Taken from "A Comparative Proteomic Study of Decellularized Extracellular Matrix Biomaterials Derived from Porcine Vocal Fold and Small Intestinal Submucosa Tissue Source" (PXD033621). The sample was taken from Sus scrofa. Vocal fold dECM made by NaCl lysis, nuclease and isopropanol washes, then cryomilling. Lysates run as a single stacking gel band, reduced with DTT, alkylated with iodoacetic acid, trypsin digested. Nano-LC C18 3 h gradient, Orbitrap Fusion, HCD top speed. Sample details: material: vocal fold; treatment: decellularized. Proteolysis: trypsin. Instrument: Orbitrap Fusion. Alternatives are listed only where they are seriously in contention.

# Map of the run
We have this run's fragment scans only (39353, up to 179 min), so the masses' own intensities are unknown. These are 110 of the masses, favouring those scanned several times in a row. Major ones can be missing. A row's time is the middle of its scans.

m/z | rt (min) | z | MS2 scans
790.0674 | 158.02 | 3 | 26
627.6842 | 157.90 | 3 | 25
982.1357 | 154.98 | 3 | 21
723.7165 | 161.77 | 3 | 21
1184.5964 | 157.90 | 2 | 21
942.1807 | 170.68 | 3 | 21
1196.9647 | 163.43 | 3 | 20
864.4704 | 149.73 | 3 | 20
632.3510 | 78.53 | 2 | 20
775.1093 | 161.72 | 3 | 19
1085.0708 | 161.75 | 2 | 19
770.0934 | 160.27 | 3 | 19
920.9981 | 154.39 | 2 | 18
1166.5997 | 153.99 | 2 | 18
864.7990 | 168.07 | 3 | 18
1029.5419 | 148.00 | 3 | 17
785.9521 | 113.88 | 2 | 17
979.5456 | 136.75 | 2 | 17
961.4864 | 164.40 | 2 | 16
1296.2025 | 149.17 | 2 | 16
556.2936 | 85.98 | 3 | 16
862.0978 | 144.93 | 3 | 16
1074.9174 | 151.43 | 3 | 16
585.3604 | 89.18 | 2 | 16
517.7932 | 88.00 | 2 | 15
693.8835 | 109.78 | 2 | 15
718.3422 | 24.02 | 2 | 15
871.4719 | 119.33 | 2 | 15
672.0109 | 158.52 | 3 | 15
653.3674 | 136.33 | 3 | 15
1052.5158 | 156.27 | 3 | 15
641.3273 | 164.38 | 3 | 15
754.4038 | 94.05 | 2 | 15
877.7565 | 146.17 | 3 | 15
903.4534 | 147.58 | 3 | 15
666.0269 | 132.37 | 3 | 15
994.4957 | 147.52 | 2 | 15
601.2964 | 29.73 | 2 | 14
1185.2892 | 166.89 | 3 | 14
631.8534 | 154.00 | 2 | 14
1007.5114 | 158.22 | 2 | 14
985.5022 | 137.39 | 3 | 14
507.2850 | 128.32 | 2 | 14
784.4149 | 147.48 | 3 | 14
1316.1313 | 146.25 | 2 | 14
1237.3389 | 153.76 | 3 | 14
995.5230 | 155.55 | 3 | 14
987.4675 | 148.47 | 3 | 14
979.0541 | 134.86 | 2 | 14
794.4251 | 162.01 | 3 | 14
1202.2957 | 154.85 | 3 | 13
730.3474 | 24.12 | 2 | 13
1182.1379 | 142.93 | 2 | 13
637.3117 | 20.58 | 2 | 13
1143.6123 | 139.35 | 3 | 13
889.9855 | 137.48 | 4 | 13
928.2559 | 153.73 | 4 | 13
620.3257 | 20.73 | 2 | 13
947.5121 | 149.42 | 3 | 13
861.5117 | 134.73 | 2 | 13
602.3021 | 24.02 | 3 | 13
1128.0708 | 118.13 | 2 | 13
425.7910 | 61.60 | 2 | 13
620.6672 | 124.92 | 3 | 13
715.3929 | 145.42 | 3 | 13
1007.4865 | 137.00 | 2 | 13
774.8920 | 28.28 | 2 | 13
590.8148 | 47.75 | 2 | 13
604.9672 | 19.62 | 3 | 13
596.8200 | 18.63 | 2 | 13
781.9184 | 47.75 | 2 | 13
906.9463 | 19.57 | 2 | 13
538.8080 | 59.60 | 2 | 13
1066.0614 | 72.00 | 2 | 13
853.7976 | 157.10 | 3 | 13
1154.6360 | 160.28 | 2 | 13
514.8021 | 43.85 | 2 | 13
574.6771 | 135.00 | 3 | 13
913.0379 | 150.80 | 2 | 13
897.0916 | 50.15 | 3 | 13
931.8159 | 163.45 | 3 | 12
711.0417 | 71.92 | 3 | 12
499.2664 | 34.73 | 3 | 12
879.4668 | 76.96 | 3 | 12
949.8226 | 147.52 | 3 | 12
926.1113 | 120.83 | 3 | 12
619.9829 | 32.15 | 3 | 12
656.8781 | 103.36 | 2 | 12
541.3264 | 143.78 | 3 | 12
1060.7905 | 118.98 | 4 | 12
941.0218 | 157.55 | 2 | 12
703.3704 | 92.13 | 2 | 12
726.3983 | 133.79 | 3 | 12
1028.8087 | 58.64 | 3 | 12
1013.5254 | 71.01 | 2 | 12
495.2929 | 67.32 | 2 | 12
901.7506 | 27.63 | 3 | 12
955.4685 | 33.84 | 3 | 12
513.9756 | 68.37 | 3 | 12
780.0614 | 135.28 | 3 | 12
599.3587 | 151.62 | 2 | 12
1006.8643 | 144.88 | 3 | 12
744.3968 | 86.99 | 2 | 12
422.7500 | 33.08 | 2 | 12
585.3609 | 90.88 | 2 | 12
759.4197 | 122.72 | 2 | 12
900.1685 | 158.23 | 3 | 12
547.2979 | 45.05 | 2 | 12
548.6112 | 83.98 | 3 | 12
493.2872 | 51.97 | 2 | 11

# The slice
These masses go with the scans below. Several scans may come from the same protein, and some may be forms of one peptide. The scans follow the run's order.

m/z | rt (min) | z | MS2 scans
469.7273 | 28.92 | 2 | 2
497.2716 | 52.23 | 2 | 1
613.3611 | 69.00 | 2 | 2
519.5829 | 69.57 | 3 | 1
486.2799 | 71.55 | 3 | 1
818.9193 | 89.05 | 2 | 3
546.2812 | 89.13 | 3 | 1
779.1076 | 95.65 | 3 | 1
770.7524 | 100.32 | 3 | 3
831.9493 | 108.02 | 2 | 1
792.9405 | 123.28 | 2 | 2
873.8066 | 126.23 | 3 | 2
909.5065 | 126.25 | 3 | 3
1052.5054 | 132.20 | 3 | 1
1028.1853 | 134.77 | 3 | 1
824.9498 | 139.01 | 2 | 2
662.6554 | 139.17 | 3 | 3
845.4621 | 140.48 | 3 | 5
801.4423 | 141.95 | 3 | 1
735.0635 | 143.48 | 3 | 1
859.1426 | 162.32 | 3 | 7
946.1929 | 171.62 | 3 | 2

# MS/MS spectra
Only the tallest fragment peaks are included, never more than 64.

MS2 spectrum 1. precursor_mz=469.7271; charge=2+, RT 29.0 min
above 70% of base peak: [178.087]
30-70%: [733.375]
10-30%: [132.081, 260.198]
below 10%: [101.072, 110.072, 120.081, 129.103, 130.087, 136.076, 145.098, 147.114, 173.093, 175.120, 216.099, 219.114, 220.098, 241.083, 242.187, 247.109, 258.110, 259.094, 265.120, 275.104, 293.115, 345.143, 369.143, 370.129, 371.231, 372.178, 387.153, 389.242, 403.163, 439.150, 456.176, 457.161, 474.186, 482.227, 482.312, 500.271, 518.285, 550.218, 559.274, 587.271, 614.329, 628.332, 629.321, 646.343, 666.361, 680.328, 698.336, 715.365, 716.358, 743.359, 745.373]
Identified fragments: 260.198 y2 | 265.120 a2 | 147.114 y1 | 629.321 y5-NH3 | 646.343 y5 | 518.285 y4 | 129.103 y1-H2O | 130.087 y1-NH3 | 387.153 QEE internal | 371.231 y3-H2O | 628.332 y5-H2O | 389.242 y3 | 369.143 QEE-H2O internal | 500.271 y4-H2O | 403.163 b3-H2O | 136.076 immonium Y | 293.115 b2 | 550.218 b4 | 101.072 immonium Q | 242.187 y2-H2O | 275.104 b2-H2O | 372.178 EEI internal
First choice: EYQEEIK
Match confidence: 99%
Source protein: Kinesin-like protein KIF17 (A0A8D1F4J9)

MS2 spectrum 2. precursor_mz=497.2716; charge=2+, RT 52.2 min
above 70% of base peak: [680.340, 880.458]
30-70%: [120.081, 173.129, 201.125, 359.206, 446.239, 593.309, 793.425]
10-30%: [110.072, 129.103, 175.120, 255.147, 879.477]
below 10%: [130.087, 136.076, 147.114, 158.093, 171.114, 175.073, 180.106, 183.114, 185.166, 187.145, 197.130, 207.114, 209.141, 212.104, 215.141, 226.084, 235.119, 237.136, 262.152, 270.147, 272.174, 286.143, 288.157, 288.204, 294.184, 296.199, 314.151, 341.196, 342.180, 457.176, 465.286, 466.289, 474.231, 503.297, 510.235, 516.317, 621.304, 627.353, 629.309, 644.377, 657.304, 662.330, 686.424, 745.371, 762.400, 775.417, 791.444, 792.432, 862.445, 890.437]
Identified fragments: 680.340 y6 | 880.458 y8 | 793.425 y7 | 593.309 y5 | 120.081 immonium F | 359.206 y3 | 173.129 a2 | 201.125 b2 | 446.239 y4 | 175.120 y1 | 255.147 y2-NH3 | 296.199 b3-H2O | 862.445 y8-H2O | 183.114 b2-H2O | 272.174 y2 | 342.180 y3-NH3 | 775.417 y7-H2O | 662.330 y6-H2O | 270.147 SLS-H2O internal | 288.157 SLS internal | 341.196 y3-H2O | 158.093 y1-NH3 | 175.073 SS internal
First choice: ISLSFSSPR
Match confidence: 99%
Source protein: IF rod domain-containing protein (A0A8D1QZ19)

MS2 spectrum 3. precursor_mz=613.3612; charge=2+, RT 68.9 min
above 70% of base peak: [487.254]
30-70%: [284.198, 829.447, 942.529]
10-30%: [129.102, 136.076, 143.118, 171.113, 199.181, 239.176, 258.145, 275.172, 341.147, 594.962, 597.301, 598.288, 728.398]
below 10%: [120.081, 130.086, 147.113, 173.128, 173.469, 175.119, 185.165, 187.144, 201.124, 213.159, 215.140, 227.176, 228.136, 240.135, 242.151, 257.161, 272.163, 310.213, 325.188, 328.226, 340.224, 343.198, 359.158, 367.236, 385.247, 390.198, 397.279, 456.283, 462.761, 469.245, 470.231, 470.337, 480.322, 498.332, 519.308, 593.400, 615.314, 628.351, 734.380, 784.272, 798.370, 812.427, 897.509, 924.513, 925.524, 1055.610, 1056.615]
Identified fragments: 487.254 y4 | 829.447 y7 | 284.198 b3 | 942.529 y8 | 143.118 a2 | 728.398 y6 | 598.288 y5-NH3 | 275.172 y2 | 171.113 b2 | 129.102 y1-H2O | 199.181 LL-CO internal | 258.145 y2-NH3 | 341.147 QPD internal | 597.301 y5-H2O | 147.113 y1 | 615.314 y5 | 215.140 LT internal | 480.322 b5-H2O | 498.332 b5 | 257.161 y2-H2O | 130.086 y1-NH3 | 470.231 y4-NH3 | 227.176 LL internal | 1056.615 y9 isotope | 1055.610 y9 | 469.245 y4-H2O | 310.213 LLT-H2O internal | 187.144 LT-CO internal | 593.400 b6-H2O | 242.151 LQ internal | 812.427 y7-NH3 | 343.198 TLQ internal | 328.226 LLT internal | 924.513 y8-H2O | 390.198 y3 | 462.761 y8-H2O^2+ | 456.283 LTLQ internal | 519.308 y9-H2O^2+ | 397.279 b4 | 325.188 TLQ-H2O internal | 470.337 a5
First choice: GLLLTLQPDQK
Match confidence: 99%
Source protein: Lysosomal acid glucosylceramidase (GBA1, Q70KH2)

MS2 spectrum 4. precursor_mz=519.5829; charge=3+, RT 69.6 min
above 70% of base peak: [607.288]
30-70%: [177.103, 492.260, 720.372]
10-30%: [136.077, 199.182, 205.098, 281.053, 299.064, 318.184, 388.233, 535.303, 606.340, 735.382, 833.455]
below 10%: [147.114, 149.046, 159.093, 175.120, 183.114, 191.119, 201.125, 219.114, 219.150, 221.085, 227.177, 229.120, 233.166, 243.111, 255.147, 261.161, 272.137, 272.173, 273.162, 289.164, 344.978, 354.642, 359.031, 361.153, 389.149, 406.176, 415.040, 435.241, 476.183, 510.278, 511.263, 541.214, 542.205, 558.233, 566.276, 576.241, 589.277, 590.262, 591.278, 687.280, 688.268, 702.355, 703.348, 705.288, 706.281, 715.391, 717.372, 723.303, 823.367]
Identified fragments: 606.340 y5 | 318.184 AFV internal | 735.382 y6 | 535.303 y4 | 388.233 y3 | 136.077 immonium Y | 175.120 y1 | 289.164 y2 | 717.372 y6-H2O | 705.288 b6-H2O | 723.303 b6 | 389.149 b3-NH3 | 406.176 b3 | 272.137 y2-NH3 | 243.111 b2 | 476.183 b4-NH3 | 576.241 b5-H2O
First choice: QNYSTEVEAFVNR
Match confidence: 99%
Source protein: Ferritin (A0A4X1VYT5)

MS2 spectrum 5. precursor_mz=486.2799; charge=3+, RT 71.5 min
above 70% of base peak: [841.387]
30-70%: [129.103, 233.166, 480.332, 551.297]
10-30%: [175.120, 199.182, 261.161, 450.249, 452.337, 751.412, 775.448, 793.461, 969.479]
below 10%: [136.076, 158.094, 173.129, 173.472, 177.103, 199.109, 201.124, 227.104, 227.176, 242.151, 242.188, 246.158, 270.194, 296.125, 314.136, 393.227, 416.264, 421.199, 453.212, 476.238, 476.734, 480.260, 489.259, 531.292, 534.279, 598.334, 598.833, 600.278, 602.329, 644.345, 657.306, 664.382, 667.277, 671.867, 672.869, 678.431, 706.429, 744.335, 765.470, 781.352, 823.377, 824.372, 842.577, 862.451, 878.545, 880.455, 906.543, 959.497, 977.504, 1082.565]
Identified fragments: 551.297 y5 | 480.332 b4 | 175.120 y1 | 450.249 y4 | 751.412 y7 | 452.337 a4 | 775.448 b7-H2O | 793.461 b7 | 706.429 b6 | 270.194 b2 | 296.125 PES-H2O internal | 880.455 y8 | 664.382 y6 | 765.470 a7 | 314.136 PES internal | 977.504 y9 | 878.545 a8 | 678.431 a6 | 862.451 y8-H2O | 906.543 b8 | 393.227 y3 | 158.094 y1-NH3 | 959.497 y9-H2O | 489.259 y9^2+ | 246.158 y2
First choice: RLPIPESITGFAR
Match confidence: 99%
Source protein: CDGSH iron-sulfur domain-containing protein 2 (CISD2, F1S108)
Probably mixed in: LFIIKPSGFYDR, 3+, precursor 485.94. Ions: 261.161 b2 | 453.212 y3 | 600.278 y4 | 657.306 y5 | 744.335 y6 | 841.387 y7 | 969.479 y8 | 1082.565 y9

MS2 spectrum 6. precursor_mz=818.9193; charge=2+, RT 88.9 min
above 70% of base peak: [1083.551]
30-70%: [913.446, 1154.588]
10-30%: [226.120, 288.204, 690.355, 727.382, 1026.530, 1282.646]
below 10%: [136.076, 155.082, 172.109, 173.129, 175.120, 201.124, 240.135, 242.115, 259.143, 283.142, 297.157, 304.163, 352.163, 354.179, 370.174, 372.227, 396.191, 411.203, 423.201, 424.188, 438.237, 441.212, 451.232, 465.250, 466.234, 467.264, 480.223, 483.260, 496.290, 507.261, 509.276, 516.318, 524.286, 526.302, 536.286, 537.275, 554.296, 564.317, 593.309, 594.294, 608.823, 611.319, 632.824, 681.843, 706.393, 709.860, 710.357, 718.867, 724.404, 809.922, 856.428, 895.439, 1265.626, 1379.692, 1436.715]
Identified fragments: 1083.551 y9 | 913.446 y7 | 1154.588 y10 | 1026.530 y8 | 690.355 y12^2+ | 226.120 PQ internal | 727.382 y5 | 1282.646 y11 | 175.120 y1 | 451.232 y3 | 856.428 y6 | 718.867 y13^2+ | 564.317 y4 | 283.142 GPQ internal | 681.843 y12-NH3^2+ | 354.179 GPQA internal | 1265.626 y11-NH3 | 1436.715 y13 | 554.296 b6 | 297.157 PQA internal | 304.163 y2 | 370.174 SGPQ internal | 536.286 b6-H2O | 710.357 y5-NH3 | 1379.692 y12 | 611.319 b7 | 136.076 immonium Y | 537.275 b6-NH3 | 524.286 PQAGLG internal | 709.860 y13-H2O^2+ | 593.309 b7-H2O | 240.135 b3-H2O | 724.404 b8 | 155.082 GP internal | 465.250 b5-H2O | 466.234 b5-NH3 | 809.922 precursor-H2O^2+ | 706.393 b8-H2O | 483.260 b5 | 632.824 y11-H2O^2+ | 594.294 b7-NH3 | 526.302 a6 | 242.115 SGP internal | 467.264 PQAGL internal | 895.439 y7-H2O | 201.124 b2 | 173.129 a2
First choice: LSGPQAGLGEYLFER
Match confidence: 99%
Source protein: Ferritin (A0A4X1VYT5)

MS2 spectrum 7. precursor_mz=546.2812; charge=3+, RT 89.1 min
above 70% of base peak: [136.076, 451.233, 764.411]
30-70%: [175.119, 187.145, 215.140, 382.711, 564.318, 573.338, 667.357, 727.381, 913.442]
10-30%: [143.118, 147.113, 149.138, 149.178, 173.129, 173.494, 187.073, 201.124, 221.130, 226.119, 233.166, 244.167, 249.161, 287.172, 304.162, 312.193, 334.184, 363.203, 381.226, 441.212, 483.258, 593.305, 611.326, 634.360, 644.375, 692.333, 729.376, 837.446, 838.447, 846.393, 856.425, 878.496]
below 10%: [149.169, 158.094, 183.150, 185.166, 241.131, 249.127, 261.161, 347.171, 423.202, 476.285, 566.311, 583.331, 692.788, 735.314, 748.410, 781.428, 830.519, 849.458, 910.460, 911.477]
The same neutral mass as scan 6, at another charge and at about the same time. Shared peaks include that scan's b7, y1, y2, y3, y4, y5, y6 and y7.
Identified fragments: 451.233 y3 | 136.076 immonium Y | 913.442 y7 | 727.381 y5 | 564.318 y4 | 175.119 y1 | 173.129 a2 | 226.119 y3^2+ | 201.124 b2 | 856.425 y6 | 304.162 y2 | 593.305 b7-H2O | 611.326 b7 | 483.258 b5 | 910.460 b10 | 781.428 b9 | 158.094 y1-NH3
First choice: LSGPQAGLGEYLFER
Match confidence: 99%
Source protein: Ferritin (A0A4X1VYT5)

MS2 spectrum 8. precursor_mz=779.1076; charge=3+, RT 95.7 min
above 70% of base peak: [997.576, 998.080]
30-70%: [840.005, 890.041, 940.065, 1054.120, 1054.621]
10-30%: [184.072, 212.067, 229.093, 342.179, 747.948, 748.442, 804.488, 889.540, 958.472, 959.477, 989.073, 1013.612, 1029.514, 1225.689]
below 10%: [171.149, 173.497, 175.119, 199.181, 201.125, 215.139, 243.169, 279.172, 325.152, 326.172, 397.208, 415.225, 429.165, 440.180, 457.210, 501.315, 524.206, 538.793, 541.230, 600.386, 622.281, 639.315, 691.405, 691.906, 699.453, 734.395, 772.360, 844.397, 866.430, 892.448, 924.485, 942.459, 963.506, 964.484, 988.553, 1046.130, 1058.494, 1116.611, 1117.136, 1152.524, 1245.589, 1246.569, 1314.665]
Identified fragments: 998.080 y19^2+ isotope | 997.576 y19^2+ | 840.005 y16^2+ | 1054.621 y20^2+ isotope | 1054.120 y20^2+ | 940.065 y18^2+ | 890.041 y17^2+ isotope | 229.093 b2 | 889.540 y17^2+ | 804.488 y15^2+ | 1013.612 y10 | 342.179 b3 | 747.948 y14^2+ | 1225.689 y12 | 989.073 y19-NH3^2+ | 212.067 b2-NH3 | 691.906 y13^2+ isotope | 699.453 y6 | 175.119 y1 | 691.405 y13^2+ | 600.386 y5 | 501.315 y4 | 440.180 b4-NH3 | 325.152 b3-NH3 | 541.230 b5-NH3 | 457.210 b4 | 201.125 TV internal | 639.315 b6-H2O
First choice: NNLDTVALLRPDGSAVVVVLNR
Match confidence: 99%
Source protein: Lysosomal acid glucosylceramidase (GBA1, Q70KH2)

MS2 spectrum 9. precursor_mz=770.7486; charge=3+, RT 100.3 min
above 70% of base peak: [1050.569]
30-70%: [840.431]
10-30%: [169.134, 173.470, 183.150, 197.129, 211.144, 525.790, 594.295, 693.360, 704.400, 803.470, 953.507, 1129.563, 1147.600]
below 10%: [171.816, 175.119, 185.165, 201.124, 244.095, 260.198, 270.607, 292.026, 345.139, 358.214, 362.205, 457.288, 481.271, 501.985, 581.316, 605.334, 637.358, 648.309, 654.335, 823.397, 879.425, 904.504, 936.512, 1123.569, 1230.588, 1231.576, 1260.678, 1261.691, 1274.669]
Identified fragments: 1050.569 y9 | 840.431 y7 | 1147.600 b10 | 704.400 b6 | 803.470 b7 | 525.790 y9^2+ | 211.144 b2-NH3 | 953.507 y8 | 594.295 y5 | 693.360 y6 | 1261.691 b11 isotope | 605.334 b5 | 201.124 VT internal | 1260.678 b11 | 362.205 y3 | 637.358 y11-H2O^2+ | 1274.669 y11-NH3 | 823.397 y7-NH3 | 358.214 PIF internal | 904.504 b8 | 244.095 DQ internal
First choice: VKDVYVVTDQIPIFVTMSQK
Match confidence: 99%
Source protein: Transmembrane glycoprotein NMB (GPNMB, A0A4X1T3F0)

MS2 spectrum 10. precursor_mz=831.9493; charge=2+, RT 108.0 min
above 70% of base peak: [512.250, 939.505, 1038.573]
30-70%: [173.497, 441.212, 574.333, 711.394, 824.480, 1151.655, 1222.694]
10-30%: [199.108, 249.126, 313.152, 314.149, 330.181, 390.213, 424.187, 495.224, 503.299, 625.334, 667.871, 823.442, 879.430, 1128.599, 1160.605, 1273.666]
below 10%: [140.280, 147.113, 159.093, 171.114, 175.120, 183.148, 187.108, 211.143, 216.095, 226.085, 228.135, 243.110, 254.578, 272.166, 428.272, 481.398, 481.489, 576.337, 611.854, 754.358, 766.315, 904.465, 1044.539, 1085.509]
Identified fragments: 1038.573 y10 | 512.250 b5 | 939.505 y9 | 1151.655 y11 | 441.212 b4 | 711.394 y7 | 1222.694 y12 | 824.480 y8 | 574.333 y6 | 625.334 b6 | 390.213 y4 | 495.224 b5-NH3 | 424.187 b4-NH3 | 823.442 precursor-NH3^2+ | 313.152 b3 | 503.299 y5 | 1160.605 b11 | 199.108 b2 | 314.149 NQA internal | 175.120 y1 | 576.337 y11^2+ | 171.114 a2 | 611.854 y12^2+ | 243.110 NQ internal | 228.135 LN internal
First choice: [Formyl]-GLNQALVDLHALGSAR
Match confidence: 85%
Also possible: another sequence or form, 15%
Source protein: Ferritin (A0A4X1VYT5)

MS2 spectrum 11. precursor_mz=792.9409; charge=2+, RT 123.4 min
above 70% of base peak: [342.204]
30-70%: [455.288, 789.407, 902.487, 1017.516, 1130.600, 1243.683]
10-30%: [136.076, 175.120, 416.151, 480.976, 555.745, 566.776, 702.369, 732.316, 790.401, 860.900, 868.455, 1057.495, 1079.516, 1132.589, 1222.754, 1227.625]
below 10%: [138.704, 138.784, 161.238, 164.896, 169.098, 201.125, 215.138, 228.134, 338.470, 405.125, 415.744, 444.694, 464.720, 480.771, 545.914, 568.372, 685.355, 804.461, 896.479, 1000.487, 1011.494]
Identified fragments: 342.204 b3 | 1017.516 y9 | 1130.600 y10 | 1243.683 y11 | 455.288 b4 | 175.120 y1 | 568.372 b5 | 1000.487 y9-NH3 | 228.134 LN internal
First choice: ILDLLNEGSARDLR
Match confidence: 90%
Source protein: Kinesin-like protein (KIF22, A0A4X1U0M9)

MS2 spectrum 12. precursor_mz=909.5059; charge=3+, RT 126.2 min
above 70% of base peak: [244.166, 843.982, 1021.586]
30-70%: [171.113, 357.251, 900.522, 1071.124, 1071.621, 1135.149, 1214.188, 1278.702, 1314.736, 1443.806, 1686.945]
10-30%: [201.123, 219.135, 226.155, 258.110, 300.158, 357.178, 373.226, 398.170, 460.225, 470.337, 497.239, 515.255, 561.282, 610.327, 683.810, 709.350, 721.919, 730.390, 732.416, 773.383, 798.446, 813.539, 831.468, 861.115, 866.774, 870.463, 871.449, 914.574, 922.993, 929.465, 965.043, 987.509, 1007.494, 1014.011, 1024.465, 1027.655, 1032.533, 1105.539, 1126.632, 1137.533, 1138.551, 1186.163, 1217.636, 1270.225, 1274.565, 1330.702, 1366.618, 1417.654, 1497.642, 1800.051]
Identified fragments: 843.982 y15^2+ | 244.166 y2 | 1021.586 y18^2+ | 1214.188 y22^2+ | 1314.736 y12 | 1071.621 y19^2+ isotope | 1278.702 y23^2+ | 1686.945 y15 | 900.522 y16^2+ | 171.113 b2 | 1071.124 y19^2+ | 357.251 y3 | 1135.149 y20^2+ | 965.043 y17^2+ | 914.574 y8 | 721.919 y13^2+ | 1126.632 y20-NH3^2+ | 1800.051 y16 | 300.158 b3 | 373.226 PFK internal | 813.539 y7 | 470.337 y4 | 357.178 b4 | 1027.655 y9 | 798.446 b8 | 226.155 y2-H2O | 1014.011 b19-H2O^2+ | 258.110 AEG internal
First choice: VAEGTQVLELPFKGDDITMVLILPK
Match confidence: 99%
Source protein: Antithrombin-III (A0A8D1U2U1)

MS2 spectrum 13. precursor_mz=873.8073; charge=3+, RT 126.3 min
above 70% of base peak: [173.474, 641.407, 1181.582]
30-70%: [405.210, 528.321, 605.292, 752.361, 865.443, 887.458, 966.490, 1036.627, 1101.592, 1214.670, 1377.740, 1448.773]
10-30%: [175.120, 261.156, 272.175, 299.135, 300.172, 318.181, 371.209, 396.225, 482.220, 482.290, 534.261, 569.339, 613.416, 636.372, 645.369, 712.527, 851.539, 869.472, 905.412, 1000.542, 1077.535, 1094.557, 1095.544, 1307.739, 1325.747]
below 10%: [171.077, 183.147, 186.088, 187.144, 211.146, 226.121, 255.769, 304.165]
Identified fragments: 1181.582 y11 | 641.407 b6 | 752.361 y7 | 966.490 y9 | 865.443 y8 | 528.321 b5 | 1036.627 b10 | 605.292 y6 | 405.210 y4 | 851.539 b8 | 1094.557 y10 | 534.261 y5 | 1077.535 y10-NH3 | 1307.739 b13-H2O | 1325.747 b13 | 318.181 y3 | 396.225 PLGQ internal | 261.156 y2 | 211.146 b2 | 186.088 GQ internal | 183.147 a2
First choice: IPIGFIPLGQTSTLSQTLFAESGNK
Match confidence: 99%
Source protein: Acylglycerol kinase, mitochondrial (A0A4X1V2B5)

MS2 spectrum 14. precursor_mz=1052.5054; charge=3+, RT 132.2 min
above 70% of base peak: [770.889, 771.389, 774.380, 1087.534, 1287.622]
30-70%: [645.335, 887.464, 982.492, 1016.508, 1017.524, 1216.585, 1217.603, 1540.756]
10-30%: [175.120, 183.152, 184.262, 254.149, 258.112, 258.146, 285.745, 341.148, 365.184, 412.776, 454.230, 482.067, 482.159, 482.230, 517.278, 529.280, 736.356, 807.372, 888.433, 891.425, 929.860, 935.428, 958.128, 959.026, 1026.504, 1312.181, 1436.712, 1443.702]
Identified fragments: 1287.622 y11 | 771.389 y14^2+ isotope | 770.889 y14^2+ | 774.380 y6 | 1087.534 y9 | 1540.756 y14 | 887.464 y7 | 1016.508 y8 | 1216.585 y10 | 645.335 y5 | 1443.702 y13 | 807.372 b7 | 454.230 PGVAE internal | 529.280 b5 | 935.428 b8 | 175.120 y1 | 254.149 PGV internal | 517.278 y4 | 365.184 b4-NH3 | 258.112 QE internal
First choice: ANPVFDYQLYFQEPGVAEAELEQNLDR
Match confidence: 99%
Source protein: Bifunctional epoxide hydrolase 2 (EPHX2, Q6Q2C2)

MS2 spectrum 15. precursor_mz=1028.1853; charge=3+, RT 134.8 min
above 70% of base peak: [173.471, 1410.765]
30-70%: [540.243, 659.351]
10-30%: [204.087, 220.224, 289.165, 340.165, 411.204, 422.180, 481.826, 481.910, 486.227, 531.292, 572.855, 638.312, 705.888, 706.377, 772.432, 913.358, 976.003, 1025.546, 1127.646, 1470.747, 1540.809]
Identified fragments: 1410.765 y12 | 659.351 y5 | 540.243 PNQAE internal | 772.432 y6 | 340.165 PNQ internal | 705.888 y12^2+ | 531.292 y4 | 1127.646 y9 | 289.165 y2
First choice: VMSEMLTELVPNQAEPADLELLQELNR
Match confidence: 60%
Also possible: another sequence or form, 40%
Source protein: Target of myb1 membrane trafficking protein (TOM1, A0A8D1FVC2), if the peptide is right

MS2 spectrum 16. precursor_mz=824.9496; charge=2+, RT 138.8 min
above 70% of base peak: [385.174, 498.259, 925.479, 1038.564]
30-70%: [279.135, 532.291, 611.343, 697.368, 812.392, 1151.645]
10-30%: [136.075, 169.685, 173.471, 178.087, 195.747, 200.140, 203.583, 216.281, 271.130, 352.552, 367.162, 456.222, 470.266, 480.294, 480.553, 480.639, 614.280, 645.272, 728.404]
Identified fragments: 925.479 b7 | 812.392 b6 | 470.266 y4
First choice: RDPKEWIPRPPEK as its M+1 isotope
Match confidence: 55%
Also possible: another sequence or form, 45%
Source protein: Platelet-activating factor acetylhydrolase IB subunit alpha (PAFAH1B1, Q9GL51), if the peptide is right

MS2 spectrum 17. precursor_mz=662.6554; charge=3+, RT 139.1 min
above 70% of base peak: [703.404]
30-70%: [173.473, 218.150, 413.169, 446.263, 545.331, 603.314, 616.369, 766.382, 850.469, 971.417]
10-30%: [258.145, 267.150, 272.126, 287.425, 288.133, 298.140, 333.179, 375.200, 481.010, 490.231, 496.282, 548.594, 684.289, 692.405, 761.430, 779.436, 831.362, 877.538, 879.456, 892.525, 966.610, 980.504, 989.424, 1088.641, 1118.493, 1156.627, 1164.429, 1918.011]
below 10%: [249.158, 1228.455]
Identified fragments: 703.404 y7 | 850.469 y8 | 616.369 y6 | 545.331 y5 | 218.150 y2 | 446.263 y4 | 413.169 DPAE internal | 971.417 b10-H2O | 989.424 b10 | 980.504 y9-NH3 | 333.179 y3 | 684.289 b7 | 272.126 b3 | 1118.493 b11-H2O | 258.145 SAV internal | 298.140 PAE internal | 831.362 b8
First choice: VGDPAEDFGTFFSAVIDAK
Match confidence: 99%
Source protein: Multifunctional fusion protein (A0A8D0W9Q0)

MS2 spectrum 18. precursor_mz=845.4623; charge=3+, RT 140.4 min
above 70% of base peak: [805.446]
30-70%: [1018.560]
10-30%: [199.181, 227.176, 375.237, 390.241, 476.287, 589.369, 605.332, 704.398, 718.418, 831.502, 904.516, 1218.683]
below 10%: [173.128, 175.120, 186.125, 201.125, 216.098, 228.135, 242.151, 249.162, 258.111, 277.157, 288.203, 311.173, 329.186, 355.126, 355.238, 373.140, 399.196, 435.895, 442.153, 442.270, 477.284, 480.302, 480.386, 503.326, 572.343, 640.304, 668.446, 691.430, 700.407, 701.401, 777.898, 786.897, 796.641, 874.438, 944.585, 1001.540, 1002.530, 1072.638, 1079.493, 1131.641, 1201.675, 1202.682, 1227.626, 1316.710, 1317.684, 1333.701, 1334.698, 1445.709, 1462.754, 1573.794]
Identified fragments: 805.446 y7 | 1018.560 y9 | 904.516 y8 | 199.181 a2 | 704.398 y6 | 390.241 b3 | 831.502 b7 | 718.418 b6 | 227.176 b2 | 589.369 y5 | 375.237 y3 | 476.287 y4 | 1218.683 y11 | 1334.698 y12 isotope | 944.585 b8 | 1131.641 y10 | 1462.754 y13 | 1001.540 y9-NH3 | 329.186 LSQ internal | 1333.701 y12 | 277.157 IY internal | 373.140 QED internal | 700.407 b6-H2O | 786.897 y14-H2O^2+ | 249.162 IY-CO internal | 175.120 y1 | 503.326 b4 | 1445.709 y13-NH3 | 288.203 y2 | 442.270 LSQL internal | 1072.638 b9 | 258.111 QE internal | 216.098 SQ internal | 1316.710 b11 | 201.125 LS internal | 355.238 QLL internal | 228.135 LN internal | 173.128 LS-CO internal | 355.126 QED-H2O internal | 242.151 QL internal | 311.173 LSQ-H2O internal | 572.343 b5-H2O
First choice: IIYLSQLLQEDSLNVTDLTSLR
Match confidence: 99%
Source protein: Proteasome activator complex subunit 2 (PSME2, Q863Z0)

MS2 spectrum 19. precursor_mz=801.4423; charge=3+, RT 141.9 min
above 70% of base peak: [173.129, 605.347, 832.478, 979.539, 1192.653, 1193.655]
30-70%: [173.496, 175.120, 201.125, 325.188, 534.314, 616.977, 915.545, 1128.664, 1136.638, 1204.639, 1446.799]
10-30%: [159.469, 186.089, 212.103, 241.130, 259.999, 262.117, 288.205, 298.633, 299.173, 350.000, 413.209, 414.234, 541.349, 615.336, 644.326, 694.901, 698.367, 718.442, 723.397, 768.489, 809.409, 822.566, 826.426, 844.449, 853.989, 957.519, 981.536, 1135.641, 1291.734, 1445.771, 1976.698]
Identified fragments: 979.539 y8 | 1193.655 b12-NH3 | 1192.653 y11 | 173.129 a2 | 832.478 y7 | 605.347 y5 | 915.545 y8-CH4SO | 201.125 b2 | 534.314 y4 | 1128.664 y11-CH4SO | 175.120 y1 | 1136.638 y10 isotope | 723.397 y14^2+ | 1445.771 y14 | 957.519 b9 | 1135.641 y10 | 694.901 y13^2+ | 299.173 QLG internal | 615.336 b6 | 826.426 b8-H2O | 718.442 y6 | 698.367 b7-H2O | 844.449 b8 | 1291.734 y12 | 541.349 y5-CH4SO | 288.205 y2
First choice: SLITEATQLGPVGGVFNLAM[Oxidation]VLR
Match confidence: 99%
Source protein: Fatty acid synthase (A0A4X1U8L3)

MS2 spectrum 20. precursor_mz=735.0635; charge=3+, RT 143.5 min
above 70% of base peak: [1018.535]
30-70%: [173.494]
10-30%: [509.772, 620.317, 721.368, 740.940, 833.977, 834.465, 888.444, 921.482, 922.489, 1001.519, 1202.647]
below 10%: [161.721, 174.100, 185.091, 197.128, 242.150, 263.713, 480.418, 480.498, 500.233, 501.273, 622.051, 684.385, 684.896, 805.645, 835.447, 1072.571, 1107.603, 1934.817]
Identified fragments: 1018.535 y9 | 721.368 y6 | 509.772 y9^2+ | 888.444 b9 | 620.317 y5 | 921.482 y8 | 1202.647 y11 | 1072.571 b11 | 185.091 PS internal | 242.150 b3
First choice: AAVFDLDGVLALPSITTSWAR
Match confidence: 90%
Source protein: Bifunctional epoxide hydrolase 2 (EPHX2, Q6Q2C2)

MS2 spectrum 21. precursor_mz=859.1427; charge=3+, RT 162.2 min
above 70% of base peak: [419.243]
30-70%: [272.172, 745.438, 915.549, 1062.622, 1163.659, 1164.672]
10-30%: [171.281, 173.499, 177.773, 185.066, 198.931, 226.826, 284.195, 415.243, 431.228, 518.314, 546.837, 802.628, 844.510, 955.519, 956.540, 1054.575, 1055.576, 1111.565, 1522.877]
Identified fragments: 419.243 y3 | 1164.672 y10 isotope | 1163.659 y10 | 1062.622 y9 | 745.438 y6 | 272.172 y2 | 915.549 y8 | 955.519 b10 | 844.510 y7 | 284.195 b3 | 1055.576 b11 isotope | 1054.575 b11 | 518.314 y4
First choice: AVLTSDSPALVGSTITFAVNLVFPR
Match confidence: 90%
Source protein: Transmembrane glycoprotein NMB (GPNMB, A0A4X1T3F0)

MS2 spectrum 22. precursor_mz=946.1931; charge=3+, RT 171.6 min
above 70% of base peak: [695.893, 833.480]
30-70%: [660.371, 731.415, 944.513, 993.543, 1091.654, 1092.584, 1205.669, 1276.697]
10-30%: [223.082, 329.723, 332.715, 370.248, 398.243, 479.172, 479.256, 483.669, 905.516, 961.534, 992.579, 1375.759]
Identified fragments: 833.480 y7 | 1092.584 y9 | 1205.669 b13 | 1276.697 y11 | 1091.654 b12 | 944.513 y8-NH3 | 398.243 b5 | 961.534 y8 | 992.579 b11 | 1375.759 y12 | 370.248 a5
First choice: ALGGVGPVDLLVNNAAVALMQPFLEVTK
Match confidence: 90%
Source protein: L-xylulose reductase (A0A8D1S7P3)

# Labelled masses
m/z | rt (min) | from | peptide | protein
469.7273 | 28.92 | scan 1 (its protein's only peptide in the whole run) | EYQEEIK | Kinesin-like protein KIF17 (A0A8D1F4J9) (rests on one peptide)
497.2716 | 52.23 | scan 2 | ISLSFSSPR | IF rod domain-containing protein (A0A8D1QZ19)
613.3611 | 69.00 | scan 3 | GLLLTLQPDQK | GBA1
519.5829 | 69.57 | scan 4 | QNYSTEVEAFVNR | Ferritin (A0A4X1VYT5)
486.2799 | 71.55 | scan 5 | RLPIPESITGFAR | CISD2
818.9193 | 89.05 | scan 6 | LSGPQAGLGEYLFER | Ferritin (A0A4X1VYT5)
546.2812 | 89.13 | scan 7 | LSGPQAGLGEYLFER | Ferritin (A0A4X1VYT5)
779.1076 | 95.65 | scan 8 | NNLDTVALLRPDGSAVVVVLNR | GBA1
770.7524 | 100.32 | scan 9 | VKDVYVVTDQIPIFVTMSQK | GPNMB
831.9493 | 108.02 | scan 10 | [Formyl]-GLNQALVDLHALGSAR | Ferritin (A0A4X1VYT5)
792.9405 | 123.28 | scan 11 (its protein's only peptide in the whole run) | ILDLLNEGSARDLR | KIF22 (rests on one peptide)
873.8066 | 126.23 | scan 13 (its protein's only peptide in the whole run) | IPIGFIPLGQTSTLSQTLFAESGNK | Acylglycerol kinase, mitochondrial (A0A4X1V2B5) (rests on one peptide)
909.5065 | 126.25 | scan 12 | VAEGTQVLELPFKGDDITMVLILPK | Antithrombin-III (A0A8D1U2U1)
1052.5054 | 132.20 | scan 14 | ANPVFDYQLYFQEPGVAEAELEQNLDR | EPHX2
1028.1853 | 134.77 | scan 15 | VMSEMLTELVPNQAEPADLELLQELNR (uncertain) | TOM1, if the peptide is right
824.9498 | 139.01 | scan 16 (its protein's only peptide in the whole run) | RDPKEWIPRPPEK as its M+1 isotope (uncertain) | PAFAH1B1, if the peptide is right (rests on one peptide)
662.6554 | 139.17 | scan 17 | VGDPAEDFGTFFSAVIDAK | Multifunctional fusion protein (A0A8D0W9Q0)
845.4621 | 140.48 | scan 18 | IIYLSQLLQEDSLNVTDLTSLR | PSME2
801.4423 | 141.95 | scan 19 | SLITEATQLGPVGGVFNLAM[Oxidation]VLR | Fatty acid synthase (A0A4X1U8L3)
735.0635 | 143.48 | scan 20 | AAVFDLDGVLALPSITTSWAR | EPHX2
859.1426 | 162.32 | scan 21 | AVLTSDSPALVGSTITFAVNLVFPR | GPNMB
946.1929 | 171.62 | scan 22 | ALGGVGPVDLLVNNAAVALMQPFLEVTK | L-xylulose reductase (A0A8D1S7P3)

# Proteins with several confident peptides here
- Scans 3 and 8: 2 peptides of Lysosomal acid glucosylceramidase (GBA1, Q70KH2). These scans cover residues 103-113 and 481-502 of its 536 residues.
- Scans 4, 6, 7 and 10: 3 peptides of Ferritin (A0A4X1VYT5). These scans cover residues 117-129, 216-231 and 265-279 of its 285 residues.
- Scans 9 and 21: 2 peptides of Transmembrane glycoprotein NMB (GPNMB, A0A4X1T3F0). These scans cover residues 117-141 and 260-279 of its 587 residues.
- Scans 14 and 20: 2 peptides of Bifunctional epoxide hydrolase 2 (EPHX2, Q6Q2C2). These scans cover residues 5-25 and 377-403 of its 555 residues.